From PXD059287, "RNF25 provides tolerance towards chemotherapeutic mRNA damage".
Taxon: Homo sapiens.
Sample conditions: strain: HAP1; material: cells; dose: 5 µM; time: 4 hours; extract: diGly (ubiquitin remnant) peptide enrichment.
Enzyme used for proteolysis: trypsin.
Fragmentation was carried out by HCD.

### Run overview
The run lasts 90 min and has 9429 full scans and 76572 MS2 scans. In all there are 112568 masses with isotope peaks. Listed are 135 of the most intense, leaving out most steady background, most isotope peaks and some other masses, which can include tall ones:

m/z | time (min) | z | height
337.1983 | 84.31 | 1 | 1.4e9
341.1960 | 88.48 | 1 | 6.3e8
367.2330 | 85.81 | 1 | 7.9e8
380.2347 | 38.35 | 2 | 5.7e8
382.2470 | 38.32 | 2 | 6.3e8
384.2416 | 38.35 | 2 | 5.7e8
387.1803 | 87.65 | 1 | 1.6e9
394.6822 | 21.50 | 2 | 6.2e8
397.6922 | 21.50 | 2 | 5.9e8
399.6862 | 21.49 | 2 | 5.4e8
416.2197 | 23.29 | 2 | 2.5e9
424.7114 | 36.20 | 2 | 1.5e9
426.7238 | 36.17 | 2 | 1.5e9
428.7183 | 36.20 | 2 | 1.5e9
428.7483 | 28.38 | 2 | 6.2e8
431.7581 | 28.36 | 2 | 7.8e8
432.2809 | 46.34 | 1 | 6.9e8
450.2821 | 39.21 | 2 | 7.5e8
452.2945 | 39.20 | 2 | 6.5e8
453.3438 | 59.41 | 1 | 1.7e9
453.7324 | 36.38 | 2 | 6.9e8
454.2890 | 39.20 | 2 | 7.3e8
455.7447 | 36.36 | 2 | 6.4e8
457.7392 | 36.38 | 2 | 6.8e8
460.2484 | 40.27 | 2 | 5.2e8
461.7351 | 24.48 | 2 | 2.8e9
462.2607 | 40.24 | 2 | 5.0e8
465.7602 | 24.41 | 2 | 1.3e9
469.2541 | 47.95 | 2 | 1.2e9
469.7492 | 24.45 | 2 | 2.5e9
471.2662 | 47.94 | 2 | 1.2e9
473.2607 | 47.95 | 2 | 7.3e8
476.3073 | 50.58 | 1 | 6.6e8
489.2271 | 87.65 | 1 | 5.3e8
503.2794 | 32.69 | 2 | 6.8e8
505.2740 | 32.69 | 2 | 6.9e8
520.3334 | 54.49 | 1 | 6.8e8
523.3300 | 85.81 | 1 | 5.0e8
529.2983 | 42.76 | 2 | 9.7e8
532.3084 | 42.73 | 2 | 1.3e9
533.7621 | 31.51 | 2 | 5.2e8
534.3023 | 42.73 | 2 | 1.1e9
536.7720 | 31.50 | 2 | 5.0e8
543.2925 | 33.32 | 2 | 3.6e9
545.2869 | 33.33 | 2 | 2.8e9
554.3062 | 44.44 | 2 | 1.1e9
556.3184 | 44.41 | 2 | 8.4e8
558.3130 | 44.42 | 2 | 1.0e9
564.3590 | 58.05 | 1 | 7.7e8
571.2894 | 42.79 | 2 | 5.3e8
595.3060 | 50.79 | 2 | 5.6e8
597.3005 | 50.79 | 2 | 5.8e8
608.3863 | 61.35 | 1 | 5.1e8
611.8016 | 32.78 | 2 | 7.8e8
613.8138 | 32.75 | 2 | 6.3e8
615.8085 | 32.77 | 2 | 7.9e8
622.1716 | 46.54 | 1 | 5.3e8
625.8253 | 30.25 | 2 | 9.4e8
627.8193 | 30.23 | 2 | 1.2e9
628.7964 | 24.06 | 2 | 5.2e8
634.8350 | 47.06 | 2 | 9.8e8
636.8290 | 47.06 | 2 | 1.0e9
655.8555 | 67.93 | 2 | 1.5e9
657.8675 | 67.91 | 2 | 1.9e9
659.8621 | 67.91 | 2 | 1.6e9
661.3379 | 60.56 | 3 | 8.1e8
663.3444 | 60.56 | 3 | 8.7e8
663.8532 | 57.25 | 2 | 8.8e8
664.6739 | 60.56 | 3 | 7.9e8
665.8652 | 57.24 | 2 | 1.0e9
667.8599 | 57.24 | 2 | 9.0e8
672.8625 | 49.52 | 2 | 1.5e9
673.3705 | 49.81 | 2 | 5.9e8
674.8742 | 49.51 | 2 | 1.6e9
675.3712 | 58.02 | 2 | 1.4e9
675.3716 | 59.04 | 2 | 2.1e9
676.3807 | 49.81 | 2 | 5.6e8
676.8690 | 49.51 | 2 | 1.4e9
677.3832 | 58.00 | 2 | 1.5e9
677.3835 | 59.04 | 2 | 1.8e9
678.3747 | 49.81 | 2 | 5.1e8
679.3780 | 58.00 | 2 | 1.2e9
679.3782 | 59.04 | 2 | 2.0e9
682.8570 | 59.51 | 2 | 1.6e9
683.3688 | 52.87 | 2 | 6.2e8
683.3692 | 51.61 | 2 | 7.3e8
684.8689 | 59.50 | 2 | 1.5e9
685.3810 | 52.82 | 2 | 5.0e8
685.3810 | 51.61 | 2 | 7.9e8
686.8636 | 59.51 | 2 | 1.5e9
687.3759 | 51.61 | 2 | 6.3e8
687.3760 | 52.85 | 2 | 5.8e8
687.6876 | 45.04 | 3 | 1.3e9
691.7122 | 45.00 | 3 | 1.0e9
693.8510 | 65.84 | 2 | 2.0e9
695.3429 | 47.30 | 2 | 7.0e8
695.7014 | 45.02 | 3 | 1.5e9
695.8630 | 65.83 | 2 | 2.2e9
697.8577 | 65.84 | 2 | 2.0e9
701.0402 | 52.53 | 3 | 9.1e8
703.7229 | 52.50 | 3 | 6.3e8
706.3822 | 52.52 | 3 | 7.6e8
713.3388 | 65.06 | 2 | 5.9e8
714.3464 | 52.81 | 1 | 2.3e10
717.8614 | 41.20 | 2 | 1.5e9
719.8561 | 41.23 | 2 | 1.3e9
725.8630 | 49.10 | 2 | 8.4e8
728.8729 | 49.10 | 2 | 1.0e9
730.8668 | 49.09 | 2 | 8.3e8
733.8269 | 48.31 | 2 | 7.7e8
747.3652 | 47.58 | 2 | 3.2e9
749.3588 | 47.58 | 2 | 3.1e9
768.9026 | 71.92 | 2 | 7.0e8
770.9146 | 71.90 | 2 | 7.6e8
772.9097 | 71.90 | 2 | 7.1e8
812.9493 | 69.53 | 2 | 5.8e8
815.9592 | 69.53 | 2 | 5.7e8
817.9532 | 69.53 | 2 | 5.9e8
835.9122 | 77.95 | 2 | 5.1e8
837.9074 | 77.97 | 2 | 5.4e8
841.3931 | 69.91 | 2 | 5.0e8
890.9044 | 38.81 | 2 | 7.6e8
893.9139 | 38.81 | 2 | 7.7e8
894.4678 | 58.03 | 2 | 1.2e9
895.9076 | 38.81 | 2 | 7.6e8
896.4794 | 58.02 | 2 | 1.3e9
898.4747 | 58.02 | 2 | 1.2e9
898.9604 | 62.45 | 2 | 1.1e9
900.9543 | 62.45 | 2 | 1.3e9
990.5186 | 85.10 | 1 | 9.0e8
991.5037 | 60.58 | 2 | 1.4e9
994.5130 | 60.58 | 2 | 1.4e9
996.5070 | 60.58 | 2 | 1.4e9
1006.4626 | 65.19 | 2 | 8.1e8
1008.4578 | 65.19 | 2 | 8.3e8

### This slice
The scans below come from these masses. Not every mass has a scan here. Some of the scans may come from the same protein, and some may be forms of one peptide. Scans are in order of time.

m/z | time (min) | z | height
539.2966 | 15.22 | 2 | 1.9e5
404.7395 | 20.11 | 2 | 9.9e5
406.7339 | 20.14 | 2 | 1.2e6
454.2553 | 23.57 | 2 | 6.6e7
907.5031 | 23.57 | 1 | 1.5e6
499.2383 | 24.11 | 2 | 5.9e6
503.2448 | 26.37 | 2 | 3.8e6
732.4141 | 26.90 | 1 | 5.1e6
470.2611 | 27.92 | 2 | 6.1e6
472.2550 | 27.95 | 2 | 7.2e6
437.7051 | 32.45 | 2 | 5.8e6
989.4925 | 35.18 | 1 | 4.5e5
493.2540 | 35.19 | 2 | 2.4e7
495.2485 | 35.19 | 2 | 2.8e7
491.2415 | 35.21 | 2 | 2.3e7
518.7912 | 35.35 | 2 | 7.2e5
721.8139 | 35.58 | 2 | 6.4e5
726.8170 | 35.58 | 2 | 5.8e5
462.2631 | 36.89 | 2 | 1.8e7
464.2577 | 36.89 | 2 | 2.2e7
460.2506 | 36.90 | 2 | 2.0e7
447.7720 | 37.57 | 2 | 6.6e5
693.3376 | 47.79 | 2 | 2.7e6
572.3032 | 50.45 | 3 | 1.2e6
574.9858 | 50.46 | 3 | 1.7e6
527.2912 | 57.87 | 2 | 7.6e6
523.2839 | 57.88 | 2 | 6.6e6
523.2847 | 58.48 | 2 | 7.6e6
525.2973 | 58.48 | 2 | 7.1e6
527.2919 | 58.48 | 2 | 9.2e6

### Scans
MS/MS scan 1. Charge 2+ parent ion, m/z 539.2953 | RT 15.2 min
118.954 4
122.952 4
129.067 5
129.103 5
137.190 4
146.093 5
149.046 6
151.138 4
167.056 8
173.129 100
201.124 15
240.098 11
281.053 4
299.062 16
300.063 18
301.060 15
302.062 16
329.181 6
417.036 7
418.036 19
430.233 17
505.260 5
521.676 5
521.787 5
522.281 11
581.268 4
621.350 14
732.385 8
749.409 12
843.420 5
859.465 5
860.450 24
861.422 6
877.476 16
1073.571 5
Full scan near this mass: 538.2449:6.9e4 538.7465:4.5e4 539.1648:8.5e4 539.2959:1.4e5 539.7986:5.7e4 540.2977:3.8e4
Peptide call: TVQQVNQEK[Label:2H(4)] [99%]
Fragment ions:
m/z 151.138: y1
m/z 173.129: a2
m/z 201.124: b2
m/z 329.181: b3
m/z 430.233: y7-H2O 2+
m/z 505.260: y4-NH3
m/z 522.281: y4
m/z 621.350: y5
m/z 732.385: y6-NH3
m/z 749.409: y6
m/z 859.465: y7-H2O
m/z 860.450: y7-NH3
m/z 877.476: y7

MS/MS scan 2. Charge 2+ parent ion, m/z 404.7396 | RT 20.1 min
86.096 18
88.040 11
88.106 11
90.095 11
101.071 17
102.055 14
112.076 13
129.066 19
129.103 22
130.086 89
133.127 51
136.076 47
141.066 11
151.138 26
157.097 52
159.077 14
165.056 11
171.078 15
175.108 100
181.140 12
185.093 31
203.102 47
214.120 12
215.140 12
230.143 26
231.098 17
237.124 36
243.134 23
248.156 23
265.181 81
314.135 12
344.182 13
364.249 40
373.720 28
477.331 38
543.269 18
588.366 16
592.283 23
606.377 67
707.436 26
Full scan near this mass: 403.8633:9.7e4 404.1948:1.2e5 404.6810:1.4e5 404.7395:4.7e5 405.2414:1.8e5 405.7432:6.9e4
Peptide call: TTELVNK[Label:2H(4)] [99%]
Fragment ions:
m/z 86.096: imm. L/I
m/z 102.055: imm. E
m/z 133.127: y1-H2O
m/z 151.138: y1
m/z 175.108: a2
m/z 185.093: b2-H2O
m/z 203.102: b2
m/z 214.120: int. VN
m/z 215.140: int. EL-CO
m/z 231.098: int. TE
m/z 243.134: int. EL
m/z 248.156: y2-NH3
m/z 265.181: y2
m/z 314.135: b3-H2O
m/z 344.182: int. TEL
m/z 364.249: y3
m/z 477.331: y4
m/z 588.366: y5-H2O
m/z 606.377: y5

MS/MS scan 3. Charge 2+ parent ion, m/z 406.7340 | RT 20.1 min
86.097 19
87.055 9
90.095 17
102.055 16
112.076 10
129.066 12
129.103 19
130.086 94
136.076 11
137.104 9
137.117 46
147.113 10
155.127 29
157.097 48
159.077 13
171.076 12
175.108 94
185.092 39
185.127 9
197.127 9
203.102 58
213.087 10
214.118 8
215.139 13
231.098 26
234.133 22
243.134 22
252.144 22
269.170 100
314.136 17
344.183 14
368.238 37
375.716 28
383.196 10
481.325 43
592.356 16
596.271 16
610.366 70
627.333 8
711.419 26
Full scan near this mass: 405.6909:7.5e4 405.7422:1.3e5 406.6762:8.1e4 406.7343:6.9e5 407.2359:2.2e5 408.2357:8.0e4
Relative to scan 2, the neutral mass is about 3.99 Da heavier. The peaks in common include scan 2's b2. Moved by the same mass: scan 2's y1 to 155.127, y2 to 269.170, y3 to 368.238, y4 to 481.325, y5 to 610.366.
Peptide call: TTELVNK[Label:13C(6)15N(2)] [99%]
Fragment ions:
m/z 86.097: imm. L/I
m/z 87.055: imm. N
m/z 102.055: imm. E
m/z 137.117: y1-H2O
m/z 155.127: y1
m/z 175.108: a2
m/z 185.092: b2-H2O
m/z 203.102: b2
m/z 213.087: int. TE-H2O
m/z 214.118: int. VN
m/z 215.139: int. EL-CO
m/z 231.098: int. TE
m/z 243.134: int. EL
m/z 252.144: y2-NH3
m/z 269.170: y2
m/z 314.136: b3-H2O
m/z 344.183: int. TEL
m/z 368.238: y3
m/z 481.325: y4
m/z 592.356: y5-H2O
m/z 610.366: y5
m/z 711.419: y6

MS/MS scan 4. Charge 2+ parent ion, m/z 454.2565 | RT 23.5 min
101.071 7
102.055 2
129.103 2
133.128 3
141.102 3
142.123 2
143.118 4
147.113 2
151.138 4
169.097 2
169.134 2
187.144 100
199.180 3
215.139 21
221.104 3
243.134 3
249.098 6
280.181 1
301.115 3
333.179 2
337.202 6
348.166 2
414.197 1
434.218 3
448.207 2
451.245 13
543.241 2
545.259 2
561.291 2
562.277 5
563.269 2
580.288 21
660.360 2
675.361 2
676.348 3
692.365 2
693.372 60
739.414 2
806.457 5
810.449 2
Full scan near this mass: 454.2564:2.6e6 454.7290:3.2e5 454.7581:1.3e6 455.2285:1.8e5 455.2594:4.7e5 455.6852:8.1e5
Peptide call: TLIENGEK[Label:2H(4)] [99%]
Fragment ions:
m/z 102.055: imm. E
m/z 133.128: y1-H2O
m/z 151.138: y1
m/z 187.144: a2
m/z 215.139: b2
m/z 243.134: int. IE
m/z 280.181: y2
m/z 301.115: int. ENG
m/z 337.202: y3
m/z 414.197: int. IENG
m/z 434.218: y4-NH3
m/z 451.245: y4
m/z 562.277: y5-H2O
m/z 580.288: y5
m/z 675.361: y6-H2O
m/z 676.348: y6-NH3
m/z 693.372: y6
m/z 806.457: y7

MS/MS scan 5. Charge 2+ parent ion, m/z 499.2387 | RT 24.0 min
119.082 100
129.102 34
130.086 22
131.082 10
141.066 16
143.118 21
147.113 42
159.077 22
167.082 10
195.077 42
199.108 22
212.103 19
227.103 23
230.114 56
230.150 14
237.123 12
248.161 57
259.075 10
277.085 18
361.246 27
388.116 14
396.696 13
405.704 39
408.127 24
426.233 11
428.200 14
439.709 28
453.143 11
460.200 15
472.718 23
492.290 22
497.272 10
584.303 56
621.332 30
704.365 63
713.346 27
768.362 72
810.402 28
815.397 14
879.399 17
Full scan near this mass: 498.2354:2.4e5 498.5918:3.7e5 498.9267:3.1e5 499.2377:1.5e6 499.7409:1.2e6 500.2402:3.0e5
Peptide call: TQM[Oxidation]EMLTK [99%]
Fragment ions:
m/z 129.102: y1-H2O
m/z 130.086: y1-NH3
m/z 147.113: y1
m/z 212.103: b2-H2O
m/z 230.114: b2
m/z 230.150: y2-H2O
m/z 248.161: y2
m/z 361.246: y3
m/z 408.127: int. M[Oxidation]EM
m/z 439.709: y7-H2O 2+
m/z 492.290: y4
m/z 621.332: y5
m/z 704.365: y6-CH4SO
m/z 768.362: y6
m/z 879.399: y7-NH3

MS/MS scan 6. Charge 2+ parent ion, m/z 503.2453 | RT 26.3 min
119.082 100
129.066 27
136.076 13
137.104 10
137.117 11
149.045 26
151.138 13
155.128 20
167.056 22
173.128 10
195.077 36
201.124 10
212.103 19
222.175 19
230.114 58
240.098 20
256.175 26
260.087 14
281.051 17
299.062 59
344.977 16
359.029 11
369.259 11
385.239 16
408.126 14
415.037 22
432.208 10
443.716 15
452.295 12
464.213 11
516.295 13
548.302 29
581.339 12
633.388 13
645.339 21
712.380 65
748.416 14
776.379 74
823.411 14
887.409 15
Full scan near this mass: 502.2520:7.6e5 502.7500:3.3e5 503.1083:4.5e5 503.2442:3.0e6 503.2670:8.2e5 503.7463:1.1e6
Compared with scan 5, this peptide measures about 8.01 Da heavier. Shared peaks include scan 5's b2. Shifted by that mass: scan 5's y1 to 155.128, y2 to 256.175, y3 to 369.259, y6 to 776.379.
Peptide call: TQMEM[Oxidation]LTK[Label:13C(6)15N(2)] [99%]
Fragment ions:
m/z 137.117: y1-H2O
m/z 155.128: y1
m/z 212.103: b2-H2O
m/z 230.114: b2
m/z 256.175: y2
m/z 369.259: y3
m/z 408.126: int. MEM[Oxidation]
m/z 443.716: y7-H2O 2+
m/z 452.295: y4-CH4SO
m/z 516.295: y4
m/z 581.339: y5-CH4SO
m/z 645.339: y5
m/z 712.380: y6-CH4SO
m/z 776.379: y6
m/z 887.409: y7-NH3

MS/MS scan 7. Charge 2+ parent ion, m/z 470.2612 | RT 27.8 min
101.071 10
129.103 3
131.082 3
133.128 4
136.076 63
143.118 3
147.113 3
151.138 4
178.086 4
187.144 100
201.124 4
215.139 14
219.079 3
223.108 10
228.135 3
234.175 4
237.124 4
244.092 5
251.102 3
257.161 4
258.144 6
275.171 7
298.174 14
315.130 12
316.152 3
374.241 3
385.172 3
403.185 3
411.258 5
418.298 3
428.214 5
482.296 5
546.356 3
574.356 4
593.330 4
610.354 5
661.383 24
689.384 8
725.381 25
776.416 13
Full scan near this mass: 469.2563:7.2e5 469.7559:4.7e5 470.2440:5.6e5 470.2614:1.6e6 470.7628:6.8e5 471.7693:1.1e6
Peptide call: TLDQAIM[Oxidation]K[Label:2H(4)] [99%]
Fragment ions:
m/z 101.071: imm. Q
m/z 133.128: y1-H2O
m/z 151.138: y1
m/z 187.144: a2
m/z 215.139: b2
m/z 234.175: y2-CH4SO
m/z 244.092: int. DQ
m/z 298.174: y2
m/z 315.130: int. DQA
m/z 411.258: y3
m/z 418.298: y4-CH4SO
m/z 428.214: int. LDQA
m/z 482.296: y4
m/z 546.356: y5-CH4SO
m/z 593.330: y5-NH3
m/z 610.354: y5
m/z 661.383: y6-CH4SO
m/z 725.381: y6

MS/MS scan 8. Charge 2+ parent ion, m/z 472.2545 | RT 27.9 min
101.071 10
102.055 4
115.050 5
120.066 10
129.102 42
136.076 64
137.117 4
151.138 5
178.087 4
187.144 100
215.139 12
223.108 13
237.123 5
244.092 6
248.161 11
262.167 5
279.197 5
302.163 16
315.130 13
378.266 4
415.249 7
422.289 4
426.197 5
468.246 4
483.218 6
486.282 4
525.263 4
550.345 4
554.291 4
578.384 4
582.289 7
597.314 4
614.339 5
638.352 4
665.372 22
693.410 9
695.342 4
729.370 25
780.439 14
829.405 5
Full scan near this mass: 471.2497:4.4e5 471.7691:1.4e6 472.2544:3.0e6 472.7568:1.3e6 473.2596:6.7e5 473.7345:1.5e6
Compared with scan 7, this peptide measures about 3.99 Da heavier. The peaks in common include that scan's b2. Moved by the same mass: that scan's y2 to 302.163, y3 to 415.249, y4 to 486.282, y5 to 614.339, y6 to 729.370.
Peptide call: TLDQAIM[Oxidation]K[Label:13C(6)15N(2)] [99%]
Fragment ions:
m/z 101.071: imm. Q
m/z 137.117: y1-H2O
m/z 187.144: a2
m/z 215.139: b2
m/z 302.163: y2
m/z 315.130: int. DQA
m/z 415.249: y3
m/z 422.289: y4-CH4SO
m/z 486.282: y4
m/z 550.345: y5-CH4SO
m/z 597.314: y5-NH3
m/z 614.339: y5
m/z 665.372: y6-CH4SO
m/z 729.370: y6

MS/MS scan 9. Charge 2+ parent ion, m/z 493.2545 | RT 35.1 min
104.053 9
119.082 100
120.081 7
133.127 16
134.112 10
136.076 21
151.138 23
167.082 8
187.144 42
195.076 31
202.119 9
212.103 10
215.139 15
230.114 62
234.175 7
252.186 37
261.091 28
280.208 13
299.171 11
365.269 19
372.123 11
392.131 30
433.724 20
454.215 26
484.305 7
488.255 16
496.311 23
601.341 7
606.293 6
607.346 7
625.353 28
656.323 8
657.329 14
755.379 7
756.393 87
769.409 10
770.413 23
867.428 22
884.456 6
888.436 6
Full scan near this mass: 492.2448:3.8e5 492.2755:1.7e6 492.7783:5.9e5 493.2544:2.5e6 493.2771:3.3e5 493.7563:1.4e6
Against scan 6, this peptide measures about 19.98 Da lighter. The peaks in common include that scan's b2. Shifted by that mass: that scan's y4 to 496.311, y5 to 625.353, y6 to 756.393.
Peptide call: TQMEMLTK[Label:2H(4)] [99%]
Fragment ions:
m/z 104.053: imm. M
m/z 133.127: y1-H2O
m/z 134.112: y1-NH3
m/z 151.138: y1
m/z 187.144: int. LT-CO
m/z 202.119: a2
m/z 212.103: b2-H2O
m/z 215.139: int. LT
m/z 230.114: b2
m/z 234.175: y2-H2O
m/z 252.186: y2
m/z 261.091: int. ME
m/z 365.269: y3
m/z 392.131: int. MEM
m/z 433.724: y7-H2O 2+
m/z 496.311: y4
m/z 607.346: y5-H2O
m/z 625.353: y5
m/z 756.393: y6
m/z 867.428: y7-NH3
m/z 884.456: y7

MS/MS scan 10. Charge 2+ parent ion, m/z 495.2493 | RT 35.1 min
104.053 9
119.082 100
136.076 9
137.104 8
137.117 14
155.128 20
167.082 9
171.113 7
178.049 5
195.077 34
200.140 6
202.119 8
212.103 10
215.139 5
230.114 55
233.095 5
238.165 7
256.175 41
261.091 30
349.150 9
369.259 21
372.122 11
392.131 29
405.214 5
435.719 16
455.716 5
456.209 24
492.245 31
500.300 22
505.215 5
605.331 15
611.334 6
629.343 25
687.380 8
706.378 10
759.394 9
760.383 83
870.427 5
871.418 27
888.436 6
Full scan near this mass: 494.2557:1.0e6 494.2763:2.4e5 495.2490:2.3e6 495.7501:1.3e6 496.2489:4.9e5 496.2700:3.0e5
Relative to scan 6, the neutral mass is about 15.99 Da lighter. Shared peaks include that scan's b2, y1, y2 and y3. Shifted by that mass: that scan's y4 to 500.300, y5 to 629.343, y6 to 760.383.
Peptide call: TQMEMLTK[Label:13C(6)15N(2)] [99%]
Fragment ions:
m/z 104.053: imm. M
m/z 137.117: y1-H2O
m/z 155.128: y1
m/z 202.119: a2
m/z 212.103: b2-H2O
m/z 215.139: int. LT
m/z 230.114: b2
m/z 233.095: int. ME-CO
m/z 238.165: y2-H2O
m/z 256.175: y2
m/z 261.091: int. ME
m/z 369.259: y3
m/z 392.131: int. MEM
m/z 435.719: y7-H2O 2+
m/z 500.300: y4
m/z 505.215: int. MEML
m/z 611.334: y5-H2O
m/z 629.343: y5
m/z 760.383: y6
m/z 870.427: y7-H2O
m/z 871.418: y7-NH3
m/z 888.436: y7

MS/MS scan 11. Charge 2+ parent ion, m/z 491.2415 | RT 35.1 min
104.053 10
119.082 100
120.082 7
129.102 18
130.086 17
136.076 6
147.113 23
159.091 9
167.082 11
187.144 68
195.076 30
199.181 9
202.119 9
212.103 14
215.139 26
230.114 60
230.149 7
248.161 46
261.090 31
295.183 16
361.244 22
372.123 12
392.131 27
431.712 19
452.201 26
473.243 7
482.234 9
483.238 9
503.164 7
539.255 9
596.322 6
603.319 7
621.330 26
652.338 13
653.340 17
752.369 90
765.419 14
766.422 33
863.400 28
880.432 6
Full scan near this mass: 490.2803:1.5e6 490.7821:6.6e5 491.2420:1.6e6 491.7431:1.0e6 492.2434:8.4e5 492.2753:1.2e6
Compared with scan 9, this peptide measures about 4.03 Da lighter. The peaks in common include that scan's b2. Moved by the same mass: that scan's y1 to 147.113, y2 to 248.161, y3 to 361.244, y5 to 621.330, y6 to 752.369.
Peptide call: TQMEMLTK [99%]
Fragment ions:
m/z 104.053: imm. M
m/z 129.102: y1-H2O
m/z 130.086: y1-NH3
m/z 147.113: y1
m/z 187.144: int. LT-CO
m/z 202.119: a2
m/z 212.103: b2-H2O
m/z 215.139: int. LT
m/z 230.114: b2
m/z 230.149: y2-H2O
m/z 248.161: y2
m/z 261.090: int. ME
m/z 361.244: y3
m/z 392.131: int. MEM
m/z 431.712: y7-H2O 2+
m/z 482.234: prec-H2O 2+
m/z 603.319: y5-H2O
m/z 621.330: y5
m/z 752.369: y6
m/z 863.400: y7-NH3
m/z 880.432: y7

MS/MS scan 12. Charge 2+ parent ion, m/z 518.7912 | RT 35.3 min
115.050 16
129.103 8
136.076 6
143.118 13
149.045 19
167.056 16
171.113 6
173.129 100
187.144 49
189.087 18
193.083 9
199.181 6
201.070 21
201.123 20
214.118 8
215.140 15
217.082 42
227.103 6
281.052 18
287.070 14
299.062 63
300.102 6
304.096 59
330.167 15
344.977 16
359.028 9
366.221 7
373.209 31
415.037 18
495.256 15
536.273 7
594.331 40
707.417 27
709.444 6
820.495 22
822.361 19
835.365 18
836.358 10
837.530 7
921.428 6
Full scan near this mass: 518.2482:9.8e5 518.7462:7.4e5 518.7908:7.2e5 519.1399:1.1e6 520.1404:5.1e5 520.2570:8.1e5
Peptide call: SELLVEQGR[Label:13C(6)] [99%]
Fragment ions:
m/z 189.087: a2
m/z 217.082: b2
m/z 330.167: b3
m/z 366.221: y3
m/z 495.256: y4
m/z 594.331: y5
m/z 707.417: y6
m/z 820.495: y7

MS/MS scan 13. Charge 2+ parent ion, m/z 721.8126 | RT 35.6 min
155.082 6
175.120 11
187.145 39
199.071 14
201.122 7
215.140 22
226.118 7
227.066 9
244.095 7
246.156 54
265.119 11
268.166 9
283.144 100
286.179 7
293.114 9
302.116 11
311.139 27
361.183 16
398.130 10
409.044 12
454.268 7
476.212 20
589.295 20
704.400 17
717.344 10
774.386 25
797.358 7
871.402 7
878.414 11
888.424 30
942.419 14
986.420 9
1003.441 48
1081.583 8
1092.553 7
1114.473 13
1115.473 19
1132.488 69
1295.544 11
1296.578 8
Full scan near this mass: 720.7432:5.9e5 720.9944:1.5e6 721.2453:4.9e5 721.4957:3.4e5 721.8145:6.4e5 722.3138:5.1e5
Peptide call: FYEDNGQLDDAR [99%]
Fragment ions:
m/z 175.120: y1
m/z 246.156: y2
m/z 265.119: int. YE-CO
m/z 283.144: a2
m/z 293.114: int. YE
m/z 311.139: b2
m/z 361.183: y3
m/z 476.212: y4
m/z 589.295: y5
m/z 717.344: y6
m/z 774.386: y7
m/z 871.402: y8-NH3
m/z 888.424: y8
m/z 986.420: y9-NH3
m/z 1003.441: y9
m/z 1114.473: y10-H2O
m/z 1115.473: y10-NH3
m/z 1132.488: y10
m/z 1295.544: y11

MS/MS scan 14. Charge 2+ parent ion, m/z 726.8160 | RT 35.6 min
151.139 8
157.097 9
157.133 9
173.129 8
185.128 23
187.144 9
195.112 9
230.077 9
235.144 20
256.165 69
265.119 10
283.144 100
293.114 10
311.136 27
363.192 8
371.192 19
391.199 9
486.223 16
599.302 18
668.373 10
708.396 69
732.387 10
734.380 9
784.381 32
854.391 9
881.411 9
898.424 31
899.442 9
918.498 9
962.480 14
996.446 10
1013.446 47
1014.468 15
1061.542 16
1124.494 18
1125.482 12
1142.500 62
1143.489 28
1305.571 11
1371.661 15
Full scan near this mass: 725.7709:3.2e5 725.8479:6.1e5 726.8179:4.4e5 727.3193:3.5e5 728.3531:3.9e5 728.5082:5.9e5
Compared with scan 13, the neutral mass is about 10.01 Da heavier. Shared peaks include scan 13's b2. Moved by the same mass: that scan's y1 to 185.128, y2 to 256.165, y3 to 371.192, y4 to 486.223, y5 to 599.302.
Peptide call: FYEDNGQLDDAR[Label:13C(6)15N(4)] [99%]
Fragment ions:
m/z 185.128: y1
m/z 230.077: int. DN
m/z 256.165: y2
m/z 265.119: int. YE-CO
m/z 283.144: a2
m/z 293.114: int. YE
m/z 311.136: b2
m/z 371.192: y3
m/z 486.223: y4
m/z 599.302: y5
m/z 784.381: y7
m/z 881.411: y8-NH3
m/z 898.424: y8
m/z 996.446: y9-NH3
m/z 1013.446: y9
m/z 1124.494: y10-H2O
m/z 1125.482: y10-NH3
m/z 1142.500: y10
m/z 1305.571: y11

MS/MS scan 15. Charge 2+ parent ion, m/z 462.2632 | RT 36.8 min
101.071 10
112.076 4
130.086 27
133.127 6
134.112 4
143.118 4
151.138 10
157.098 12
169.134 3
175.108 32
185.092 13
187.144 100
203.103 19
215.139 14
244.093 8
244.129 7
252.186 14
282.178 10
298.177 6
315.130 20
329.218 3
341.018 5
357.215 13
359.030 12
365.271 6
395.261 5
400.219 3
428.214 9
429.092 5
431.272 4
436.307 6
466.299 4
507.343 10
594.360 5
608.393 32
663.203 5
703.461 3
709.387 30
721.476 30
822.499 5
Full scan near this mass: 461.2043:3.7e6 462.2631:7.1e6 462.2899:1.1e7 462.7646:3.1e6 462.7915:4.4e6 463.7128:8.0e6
Against scan 7, this peptide measures about 16.00 Da lighter. The peaks in common include that scan's b2 and y1. Shifted by that mass: scan 7's y2 to 282.178, y3 to 395.261, y4 to 466.299, y5 to 594.360, y6 to 709.387.
Peptide call: TLDQAIMK[Label:2H(4)] [99%]
Fragment ions:
m/z 101.071: imm. Q
m/z 133.127: y1-H2O
m/z 134.112: y1-NH3
m/z 151.138: y1
m/z 187.144: a2
m/z 215.139: b2
m/z 282.178: y2
m/z 315.130: int. DQA
m/z 395.261: y3
m/z 428.214: int. LDQA
m/z 466.299: y4
m/z 594.360: y5
m/z 709.387: y6

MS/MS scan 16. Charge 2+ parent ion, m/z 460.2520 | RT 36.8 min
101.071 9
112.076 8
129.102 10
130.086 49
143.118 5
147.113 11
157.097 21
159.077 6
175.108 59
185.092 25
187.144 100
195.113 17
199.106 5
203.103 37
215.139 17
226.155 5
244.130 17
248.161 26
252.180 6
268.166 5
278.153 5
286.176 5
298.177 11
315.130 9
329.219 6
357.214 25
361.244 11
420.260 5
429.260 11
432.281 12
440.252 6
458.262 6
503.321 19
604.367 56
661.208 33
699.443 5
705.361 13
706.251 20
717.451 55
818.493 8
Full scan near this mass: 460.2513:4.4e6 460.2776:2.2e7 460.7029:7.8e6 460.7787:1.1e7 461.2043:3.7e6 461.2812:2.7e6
Against scan 15, this peptide measures about 4.02 Da lighter. Shared peaks include that scan's b2. Moved by the same mass: scan 15's y1 to 147.113, y2 to 278.153, y6 to 705.361.
Peptide call: TLDQAIMK [90%]
Fragment ions:
m/z 101.071: imm. Q
m/z 129.102: y1-H2O
m/z 130.086: y1-NH3
m/z 147.113: y1
m/z 187.144: a2
m/z 215.139: b2
m/z 278.153: y2
m/z 315.130: int. DQA
m/z 705.361: y6

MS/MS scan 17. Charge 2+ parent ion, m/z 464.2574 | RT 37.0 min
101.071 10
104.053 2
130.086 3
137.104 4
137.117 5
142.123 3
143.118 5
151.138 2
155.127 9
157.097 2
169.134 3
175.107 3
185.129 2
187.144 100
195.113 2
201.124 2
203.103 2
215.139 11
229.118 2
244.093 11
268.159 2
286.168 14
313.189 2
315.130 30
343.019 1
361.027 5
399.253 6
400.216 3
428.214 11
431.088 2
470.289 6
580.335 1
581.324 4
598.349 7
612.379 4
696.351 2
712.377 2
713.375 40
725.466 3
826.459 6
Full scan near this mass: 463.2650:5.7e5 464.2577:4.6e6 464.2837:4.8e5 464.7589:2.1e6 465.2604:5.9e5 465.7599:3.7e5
Relative to scan 16, this peptide measures about 8.01 Da heavier. Recurring here: that scan's b2. Shifted by that mass: scan 16's y1 to 155.127, y2 to 286.168, y6 to 713.375.
Peptide call: TLDQAIMK[Label:13C(6)15N(2)] [99%]
Fragment ions:
m/z 101.071: imm. Q
m/z 104.053: imm. M
m/z 137.117: y1-H2O
m/z 155.127: y1
m/z 185.129: int. AI
m/z 187.144: a2
m/z 201.124: int. LD-CO
m/z 215.139: b2
m/z 229.118: int. LD
m/z 244.093: int. DQ
m/z 268.159: y2-H2O
m/z 286.168: y2
m/z 313.189: int. QAI
m/z 315.130: int. DQA
m/z 399.253: y3
m/z 428.214: int. LDQA
m/z 470.289: y4
m/z 581.324: y5-NH3
m/z 598.349: y5
m/z 696.351: y6-NH3
m/z 713.375: y6
m/z 826.459: y7

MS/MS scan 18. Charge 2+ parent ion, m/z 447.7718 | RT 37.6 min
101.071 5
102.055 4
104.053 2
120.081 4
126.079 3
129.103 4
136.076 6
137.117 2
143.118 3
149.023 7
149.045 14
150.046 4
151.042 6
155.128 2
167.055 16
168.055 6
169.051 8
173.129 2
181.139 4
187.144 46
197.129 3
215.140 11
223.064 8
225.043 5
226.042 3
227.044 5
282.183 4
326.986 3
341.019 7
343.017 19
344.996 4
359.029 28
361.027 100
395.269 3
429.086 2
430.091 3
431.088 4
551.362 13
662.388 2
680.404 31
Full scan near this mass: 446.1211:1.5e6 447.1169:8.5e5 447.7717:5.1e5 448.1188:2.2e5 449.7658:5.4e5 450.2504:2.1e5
Peptide call: TLEGVITR[Label:13C(6)] [99%]
Fragment ions:
m/z 102.055: imm. E
m/z 181.139: y1
m/z 187.144: a2
m/z 197.129: b2-H2O
m/z 215.140: b2
m/z 282.183: y2
m/z 395.269: y3
m/z 551.362: y5
m/z 662.388: y6-H2O
m/z 680.404: y6

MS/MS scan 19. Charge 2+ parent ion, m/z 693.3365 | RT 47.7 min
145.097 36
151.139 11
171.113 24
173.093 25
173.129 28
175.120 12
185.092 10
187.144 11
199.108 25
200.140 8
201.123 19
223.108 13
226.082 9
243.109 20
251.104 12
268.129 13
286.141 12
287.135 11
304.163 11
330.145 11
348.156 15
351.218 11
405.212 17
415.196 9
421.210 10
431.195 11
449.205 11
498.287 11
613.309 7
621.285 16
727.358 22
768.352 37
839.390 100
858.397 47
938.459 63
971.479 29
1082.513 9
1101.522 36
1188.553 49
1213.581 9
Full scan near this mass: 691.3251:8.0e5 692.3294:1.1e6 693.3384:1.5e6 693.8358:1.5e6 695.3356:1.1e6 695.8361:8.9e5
Peptide call: TANQLMNDFAEK[Label:2H(4)] [99%]
Fragment ions:
m/z 145.097: a2
m/z 151.139: y1
m/z 173.093: b2
m/z 287.135: b3
m/z 330.145: int. FAE-H2O
m/z 348.156: int. FAE
m/z 351.218: y3
m/z 415.196: b4
m/z 498.287: y4
m/z 613.309: y5
m/z 727.358: y6
m/z 858.397: y7
m/z 971.479: y8
m/z 1082.513: y9-NH3
m/z 1213.581: y10

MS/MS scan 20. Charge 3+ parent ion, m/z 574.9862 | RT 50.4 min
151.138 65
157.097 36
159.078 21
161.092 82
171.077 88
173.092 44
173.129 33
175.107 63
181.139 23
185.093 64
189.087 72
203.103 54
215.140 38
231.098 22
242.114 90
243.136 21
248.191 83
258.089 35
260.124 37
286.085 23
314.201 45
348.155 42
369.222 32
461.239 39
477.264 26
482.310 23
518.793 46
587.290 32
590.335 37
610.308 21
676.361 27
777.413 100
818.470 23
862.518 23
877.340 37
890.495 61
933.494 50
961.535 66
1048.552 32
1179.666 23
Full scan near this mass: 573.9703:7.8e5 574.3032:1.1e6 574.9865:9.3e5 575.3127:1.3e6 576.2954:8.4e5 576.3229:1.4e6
Compared with scan 2, this peptide measures about 914.47 Da heavier. Recurring here: scan 2's b2 and y1. Shifted by that mass: that scan's y2 to 1179.666 (y9 here).
Peptide call: TTELVNK[Label:2H(4)]DLDIYYK[Label:2H(4)] [99%]
Fragment ions:
m/z 151.138: y1
m/z 175.107: a2
m/z 185.093: b2-H2O
m/z 203.103: b2
m/z 314.201: y2
m/z 477.264: y3
m/z 590.335: y9 2+
m/z 818.470: y6
m/z 933.494: y7
m/z 1179.666: y9

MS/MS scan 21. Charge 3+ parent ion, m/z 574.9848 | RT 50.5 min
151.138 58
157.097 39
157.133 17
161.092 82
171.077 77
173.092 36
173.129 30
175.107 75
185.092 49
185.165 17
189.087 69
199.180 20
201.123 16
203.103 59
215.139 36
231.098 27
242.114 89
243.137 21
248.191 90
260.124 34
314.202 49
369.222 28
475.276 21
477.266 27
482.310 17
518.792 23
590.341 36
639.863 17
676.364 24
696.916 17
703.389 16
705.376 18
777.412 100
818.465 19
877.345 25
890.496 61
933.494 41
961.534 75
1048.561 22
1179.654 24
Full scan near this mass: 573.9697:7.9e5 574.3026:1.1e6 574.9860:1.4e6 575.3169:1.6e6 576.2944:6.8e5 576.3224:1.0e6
The same precursor as scan 20 and at about the same time. Shared peaks include scan 20's b2, y1, y2, y3, y6, y7 and y9.
Peptide call: TTELVNK[Label:2H(4)]DLDIYYK[Label:2H(4)] [99%]
Fragment ions:
m/z 151.138: y1
m/z 175.107: a2
m/z 185.092: b2-H2O
m/z 203.103: b2
m/z 314.202: y2
m/z 477.266: y3
m/z 639.863: y10 2+
m/z 705.376: y5
m/z 818.465: y6
m/z 933.494: y7
m/z 1179.654: y9

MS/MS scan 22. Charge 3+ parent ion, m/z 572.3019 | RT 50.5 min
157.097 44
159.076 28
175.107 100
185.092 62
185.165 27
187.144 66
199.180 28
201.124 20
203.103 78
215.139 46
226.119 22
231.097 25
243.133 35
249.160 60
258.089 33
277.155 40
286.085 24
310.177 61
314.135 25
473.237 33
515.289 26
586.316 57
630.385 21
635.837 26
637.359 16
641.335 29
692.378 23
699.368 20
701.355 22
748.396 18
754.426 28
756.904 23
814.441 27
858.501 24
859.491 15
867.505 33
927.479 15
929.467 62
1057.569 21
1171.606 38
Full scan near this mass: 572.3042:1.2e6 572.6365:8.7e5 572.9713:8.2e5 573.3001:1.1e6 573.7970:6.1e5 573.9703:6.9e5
Relative to scan 21, the neutral mass is about 8.05 Da lighter. Shared peaks include scan 21's b2. Shifted by that mass, divided by the ion's charge: that scan's y9 to 1171.606, y10 2+ to 635.837.
Peptide call: TTELVNKDLDIYYK [99%]
Fragment ions:
m/z 175.107: a2
m/z 185.092: b2-H2O
m/z 203.103: b2
m/z 215.139: int. EL-CO
m/z 231.097: int. TE
m/z 243.133: int. EL
m/z 249.160: int. IY-CO
m/z 277.155: int. IY
m/z 310.177: y2
m/z 314.135: b3-H2O
m/z 473.237: y3
m/z 586.316: y4
m/z 635.837: y10 2+
m/z 692.378: y11 2+
m/z 701.355: y5
m/z 748.396: y12-NH3 2+
m/z 756.904: y12 2+
m/z 814.441: y6
m/z 929.467: y7
m/z 1057.569: y8
m/z 1171.606: y9

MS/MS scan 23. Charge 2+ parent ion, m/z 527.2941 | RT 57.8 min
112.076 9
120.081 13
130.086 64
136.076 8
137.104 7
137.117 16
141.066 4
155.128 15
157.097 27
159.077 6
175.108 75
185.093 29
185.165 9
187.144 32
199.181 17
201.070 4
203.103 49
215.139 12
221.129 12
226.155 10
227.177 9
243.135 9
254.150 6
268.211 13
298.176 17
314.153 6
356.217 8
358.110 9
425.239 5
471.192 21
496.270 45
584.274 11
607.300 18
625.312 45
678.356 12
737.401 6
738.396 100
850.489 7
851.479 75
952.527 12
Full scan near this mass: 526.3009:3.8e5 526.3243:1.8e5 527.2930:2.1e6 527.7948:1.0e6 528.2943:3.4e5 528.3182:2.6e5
Peptide call: TTIIEC[+125.0477]LK[+8.0142] [90%]
Fragment ions:
m/z 137.117: y1-H2O
m/z 155.128: y1
m/z 175.108: a2
m/z 185.093: b2-H2O
m/z 187.144: int. TI-CO
m/z 199.181: int. II-CO
m/z 203.103: b2
m/z 215.139: int. TI
m/z 227.177: int. II
m/z 243.135: int. IE
m/z 268.211: y2
m/z 298.176: b3-H2O
m/z 356.217: int. IIE
m/z 358.110: int. EC[+125.0477]
m/z 471.192: int. IEC[+125.0477]
m/z 496.270: y3
m/z 584.274: int. IIEC[+125.0477]
m/z 607.300: y4-H2O
m/z 625.312: y4
m/z 738.396: y5
m/z 851.479: y6
m/z 952.527: y7

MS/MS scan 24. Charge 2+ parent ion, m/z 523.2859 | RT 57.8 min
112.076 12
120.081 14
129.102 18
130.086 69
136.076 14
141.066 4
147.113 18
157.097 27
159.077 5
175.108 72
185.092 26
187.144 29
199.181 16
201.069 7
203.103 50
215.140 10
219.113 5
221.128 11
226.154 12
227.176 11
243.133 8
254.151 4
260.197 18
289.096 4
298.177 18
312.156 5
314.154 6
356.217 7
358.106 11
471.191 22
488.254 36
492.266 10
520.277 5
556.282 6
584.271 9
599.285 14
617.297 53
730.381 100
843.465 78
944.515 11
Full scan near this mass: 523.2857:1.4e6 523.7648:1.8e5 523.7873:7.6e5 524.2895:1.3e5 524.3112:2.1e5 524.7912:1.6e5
Relative to scan 23, this peptide measures about 8.02 Da lighter. The peaks in common include scan 23's b2. Shifted by that mass: that scan's y1 to 147.113, y2 to 260.197, y3 to 488.254, y4 to 617.297, y5 to 730.381.
Peptide call: TTIIEC[+125.0477]LK [90%]
Fragment ions:
m/z 129.102: y1-H2O
m/z 130.086: y1-NH3
m/z 147.113: y1
m/z 175.108: a2
m/z 185.092: b2-H2O
m/z 187.144: int. TI-CO
m/z 199.181: int. II-CO
m/z 203.103: b2
m/z 215.140: int. TI
m/z 227.176: int. II
m/z 243.133: int. IE
m/z 260.197: y2
m/z 298.177: b3-H2O
m/z 356.217: int. IIE
m/z 358.106: int. EC[+125.0477]
m/z 471.191: int. IEC[+125.0477]
m/z 488.254: y3
m/z 599.285: y4-H2O
m/z 617.297: y4
m/z 730.381: y5
m/z 843.465: y6
m/z 944.515: y7

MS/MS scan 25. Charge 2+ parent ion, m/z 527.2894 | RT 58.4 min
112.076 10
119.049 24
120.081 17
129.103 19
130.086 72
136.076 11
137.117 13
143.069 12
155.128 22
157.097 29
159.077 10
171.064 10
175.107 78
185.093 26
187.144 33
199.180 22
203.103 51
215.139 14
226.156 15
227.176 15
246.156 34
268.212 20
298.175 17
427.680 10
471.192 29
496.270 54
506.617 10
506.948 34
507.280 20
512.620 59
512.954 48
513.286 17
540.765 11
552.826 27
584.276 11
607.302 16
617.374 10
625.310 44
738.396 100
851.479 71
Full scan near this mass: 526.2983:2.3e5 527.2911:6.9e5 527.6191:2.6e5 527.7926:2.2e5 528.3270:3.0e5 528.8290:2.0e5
The same precursor as scan 23. The peaks in common include that scan's b2, y1, y2, y3, y4, y5 and y6.
Peptide call: TTIIEC[+125.0477]LK[+8.0142] [90%]
Fragment ions:
m/z 137.117: y1-H2O
m/z 155.128: y1
m/z 175.107: a2
m/z 185.093: b2-H2O
m/z 187.144: int. TI-CO
m/z 199.180: int. II-CO
m/z 203.103: b2
m/z 215.139: int. TI
m/z 227.176: int. II
m/z 268.212: y2
m/z 298.175: b3-H2O
m/z 471.192: int. IEC[+125.0477]
m/z 496.270: y3
m/z 584.276: int. IIEC[+125.0477]
m/z 607.302: y4-H2O
m/z 625.310: y4
m/z 738.396: y5
m/z 851.479: y6

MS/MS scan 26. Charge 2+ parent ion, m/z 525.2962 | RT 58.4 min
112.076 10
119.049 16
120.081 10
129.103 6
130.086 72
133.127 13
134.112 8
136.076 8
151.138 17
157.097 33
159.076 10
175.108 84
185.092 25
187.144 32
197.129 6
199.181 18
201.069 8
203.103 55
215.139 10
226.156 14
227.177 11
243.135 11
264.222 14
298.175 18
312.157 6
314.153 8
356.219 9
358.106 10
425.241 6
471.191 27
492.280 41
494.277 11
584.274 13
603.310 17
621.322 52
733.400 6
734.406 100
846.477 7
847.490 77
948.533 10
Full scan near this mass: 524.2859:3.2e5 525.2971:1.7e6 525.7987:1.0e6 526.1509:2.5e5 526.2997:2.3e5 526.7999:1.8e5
Relative to scan 24, the neutral mass is about 4.02 Da heavier. The peaks in common include scan 24's b2. Shifted by that mass: scan 24's y1 to 151.138, y2 to 264.222, y3 to 492.280, y4 to 621.322, y5 to 734.406.
Peptide call: TTIIEC[+125.0477]LK[+4.0251] [90%]
Fragment ions:
m/z 133.127: y1-H2O
m/z 134.112: y1-NH3
m/z 151.138: y1
m/z 175.108: a2
m/z 185.092: b2-H2O
m/z 187.144: int. TI-CO
m/z 197.129: int. TI-H2O
m/z 199.181: int. II-CO
m/z 203.103: b2
m/z 215.139: int. TI
m/z 227.177: int. II
m/z 243.135: int. IE
m/z 264.222: y2
m/z 298.175: b3-H2O
m/z 356.219: int. IIE
m/z 358.106: int. EC[+125.0477]
m/z 471.191: int. IEC[+125.0477]
m/z 492.280: y3
m/z 584.274: int. IIEC[+125.0477]
m/z 603.310: y4-H2O
m/z 621.322: y4
m/z 734.406: y5
m/z 847.490: y6
m/z 948.533: y7

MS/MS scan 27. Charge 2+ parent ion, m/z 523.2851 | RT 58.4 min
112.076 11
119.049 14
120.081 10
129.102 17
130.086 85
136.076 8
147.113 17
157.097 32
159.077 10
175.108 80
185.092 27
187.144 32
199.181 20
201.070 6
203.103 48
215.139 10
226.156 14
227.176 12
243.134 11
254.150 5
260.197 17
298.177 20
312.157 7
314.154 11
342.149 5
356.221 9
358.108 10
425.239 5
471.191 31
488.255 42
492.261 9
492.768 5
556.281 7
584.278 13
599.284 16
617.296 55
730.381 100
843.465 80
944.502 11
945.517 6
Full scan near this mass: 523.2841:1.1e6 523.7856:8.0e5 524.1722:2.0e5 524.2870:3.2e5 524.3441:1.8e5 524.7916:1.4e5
The same precursor as scan 24. The peaks in common include scan 24's b2, y1, y2, y3, y4, y5 and y6.
Peptide call: TTIIEC[+125.0477]LK [90%]
Fragment ions:
m/z 129.102: y1-H2O
m/z 130.086: y1-NH3
m/z 147.113: y1
m/z 175.108: a2
m/z 185.092: b2-H2O
m/z 187.144: int. TI-CO
m/z 199.181: int. II-CO
m/z 203.103: b2
m/z 215.139: int. TI
m/z 227.176: int. II
m/z 243.134: int. IE
m/z 260.197: y2
m/z 298.177: b3-H2O
m/z 314.154: int. C[+125.0477]L-CO
m/z 342.149: int. C[+125.0477]L
m/z 356.221: int. IIE
m/z 358.108: int. EC[+125.0477]
m/z 471.191: int. IEC[+125.0477]
m/z 488.255: y3
m/z 584.278: int. IIEC[+125.0477]
m/z 599.284: y4-H2O
m/z 617.296: y4
m/z 730.381: y5
m/z 843.465: y6

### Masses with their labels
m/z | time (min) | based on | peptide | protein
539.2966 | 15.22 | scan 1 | TVQQVNQEK[Label:2H(4)] | RAD50
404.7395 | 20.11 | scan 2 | TTELVNK[Label:2H(4)] | RAD50
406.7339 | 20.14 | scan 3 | TTELVNK[Label:13C(6)15N(2)] | RAD50
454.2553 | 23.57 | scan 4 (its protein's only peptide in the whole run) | TLIENGEK[Label:2H(4)] | NUP62 (rests on one peptide)
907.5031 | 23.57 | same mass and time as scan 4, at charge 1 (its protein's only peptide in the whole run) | TLIENGEK[Label:2H(4)] | NUP62 (rests on one peptide)
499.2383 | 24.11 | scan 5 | TQM[Oxidation]EMLTK | RAD50
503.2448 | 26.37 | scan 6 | TQMEM[Oxidation]LTK[Label:13C(6)15N(2)] | RAD50
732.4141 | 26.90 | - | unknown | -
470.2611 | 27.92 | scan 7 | TLDQAIM[Oxidation]K[Label:2H(4)] | RAD50
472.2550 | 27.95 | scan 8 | TLDQAIM[Oxidation]K[Label:13C(6)15N(2)] | RAD50
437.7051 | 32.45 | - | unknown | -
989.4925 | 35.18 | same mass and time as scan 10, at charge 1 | TQMEMLTK[Label:13C(6)15N(2)] | RAD50
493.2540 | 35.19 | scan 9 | TQMEMLTK[Label:2H(4)] | RAD50
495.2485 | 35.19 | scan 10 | TQMEMLTK[Label:13C(6)15N(2)] | RAD50
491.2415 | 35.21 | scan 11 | TQMEMLTK | RAD50
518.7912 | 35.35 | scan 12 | SELLVEQGR[Label:13C(6)] | RAD50
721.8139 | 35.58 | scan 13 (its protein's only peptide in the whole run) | FYEDNGQLDDAR | XAB2 (rests on one peptide)
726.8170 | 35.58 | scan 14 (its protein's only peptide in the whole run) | FYEDNGQLDDAR[Label:13C(6)15N(4)] | XAB2 (rests on one peptide)
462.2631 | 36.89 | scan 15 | TLDQAIMK[Label:2H(4)] | RAD50
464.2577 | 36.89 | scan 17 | TLDQAIMK[Label:13C(6)15N(2)] | RAD50
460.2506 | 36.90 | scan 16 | TLDQAIMK | RAD50
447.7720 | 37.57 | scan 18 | TLEGVITR[Label:13C(6)] | RAD50
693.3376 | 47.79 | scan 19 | TANQLMNDFAEK[Label:2H(4)] | RAD50
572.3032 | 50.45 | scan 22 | TTELVNKDLDIYYK | RAD50
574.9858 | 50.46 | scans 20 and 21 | TTELVNK[Label:2H(4)]DLDIYYK[Label:2H(4)] | RAD50
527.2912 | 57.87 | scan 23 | TTIIEC[+125.0477]LK[+8.0142] | RAD50
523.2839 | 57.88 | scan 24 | TTIIEC[+125.0477]LK | RAD50
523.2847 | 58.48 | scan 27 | TTIIEC[+125.0477]LK | RAD50
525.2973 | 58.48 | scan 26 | TTIIEC[+125.0477]LK[+4.0251] | RAD50
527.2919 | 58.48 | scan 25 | TTIIEC[+125.0477]LK[+8.0142] | RAD50

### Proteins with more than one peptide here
- Scans 1, 2, 3, 5, 6, 7, 8, 9, 10, 11, 12, 15, 16, 17, 18, 19, 20, 21, 22, 23, 24, 25, 26 and 27: 9 peptides of DNA repair protein RAD50 (RAD50, Q92878). These scans cover residues 43-50, 113-120, 344-352, 410-421, 536-543, 824-832 and 1113-1134 of its 1312 residues.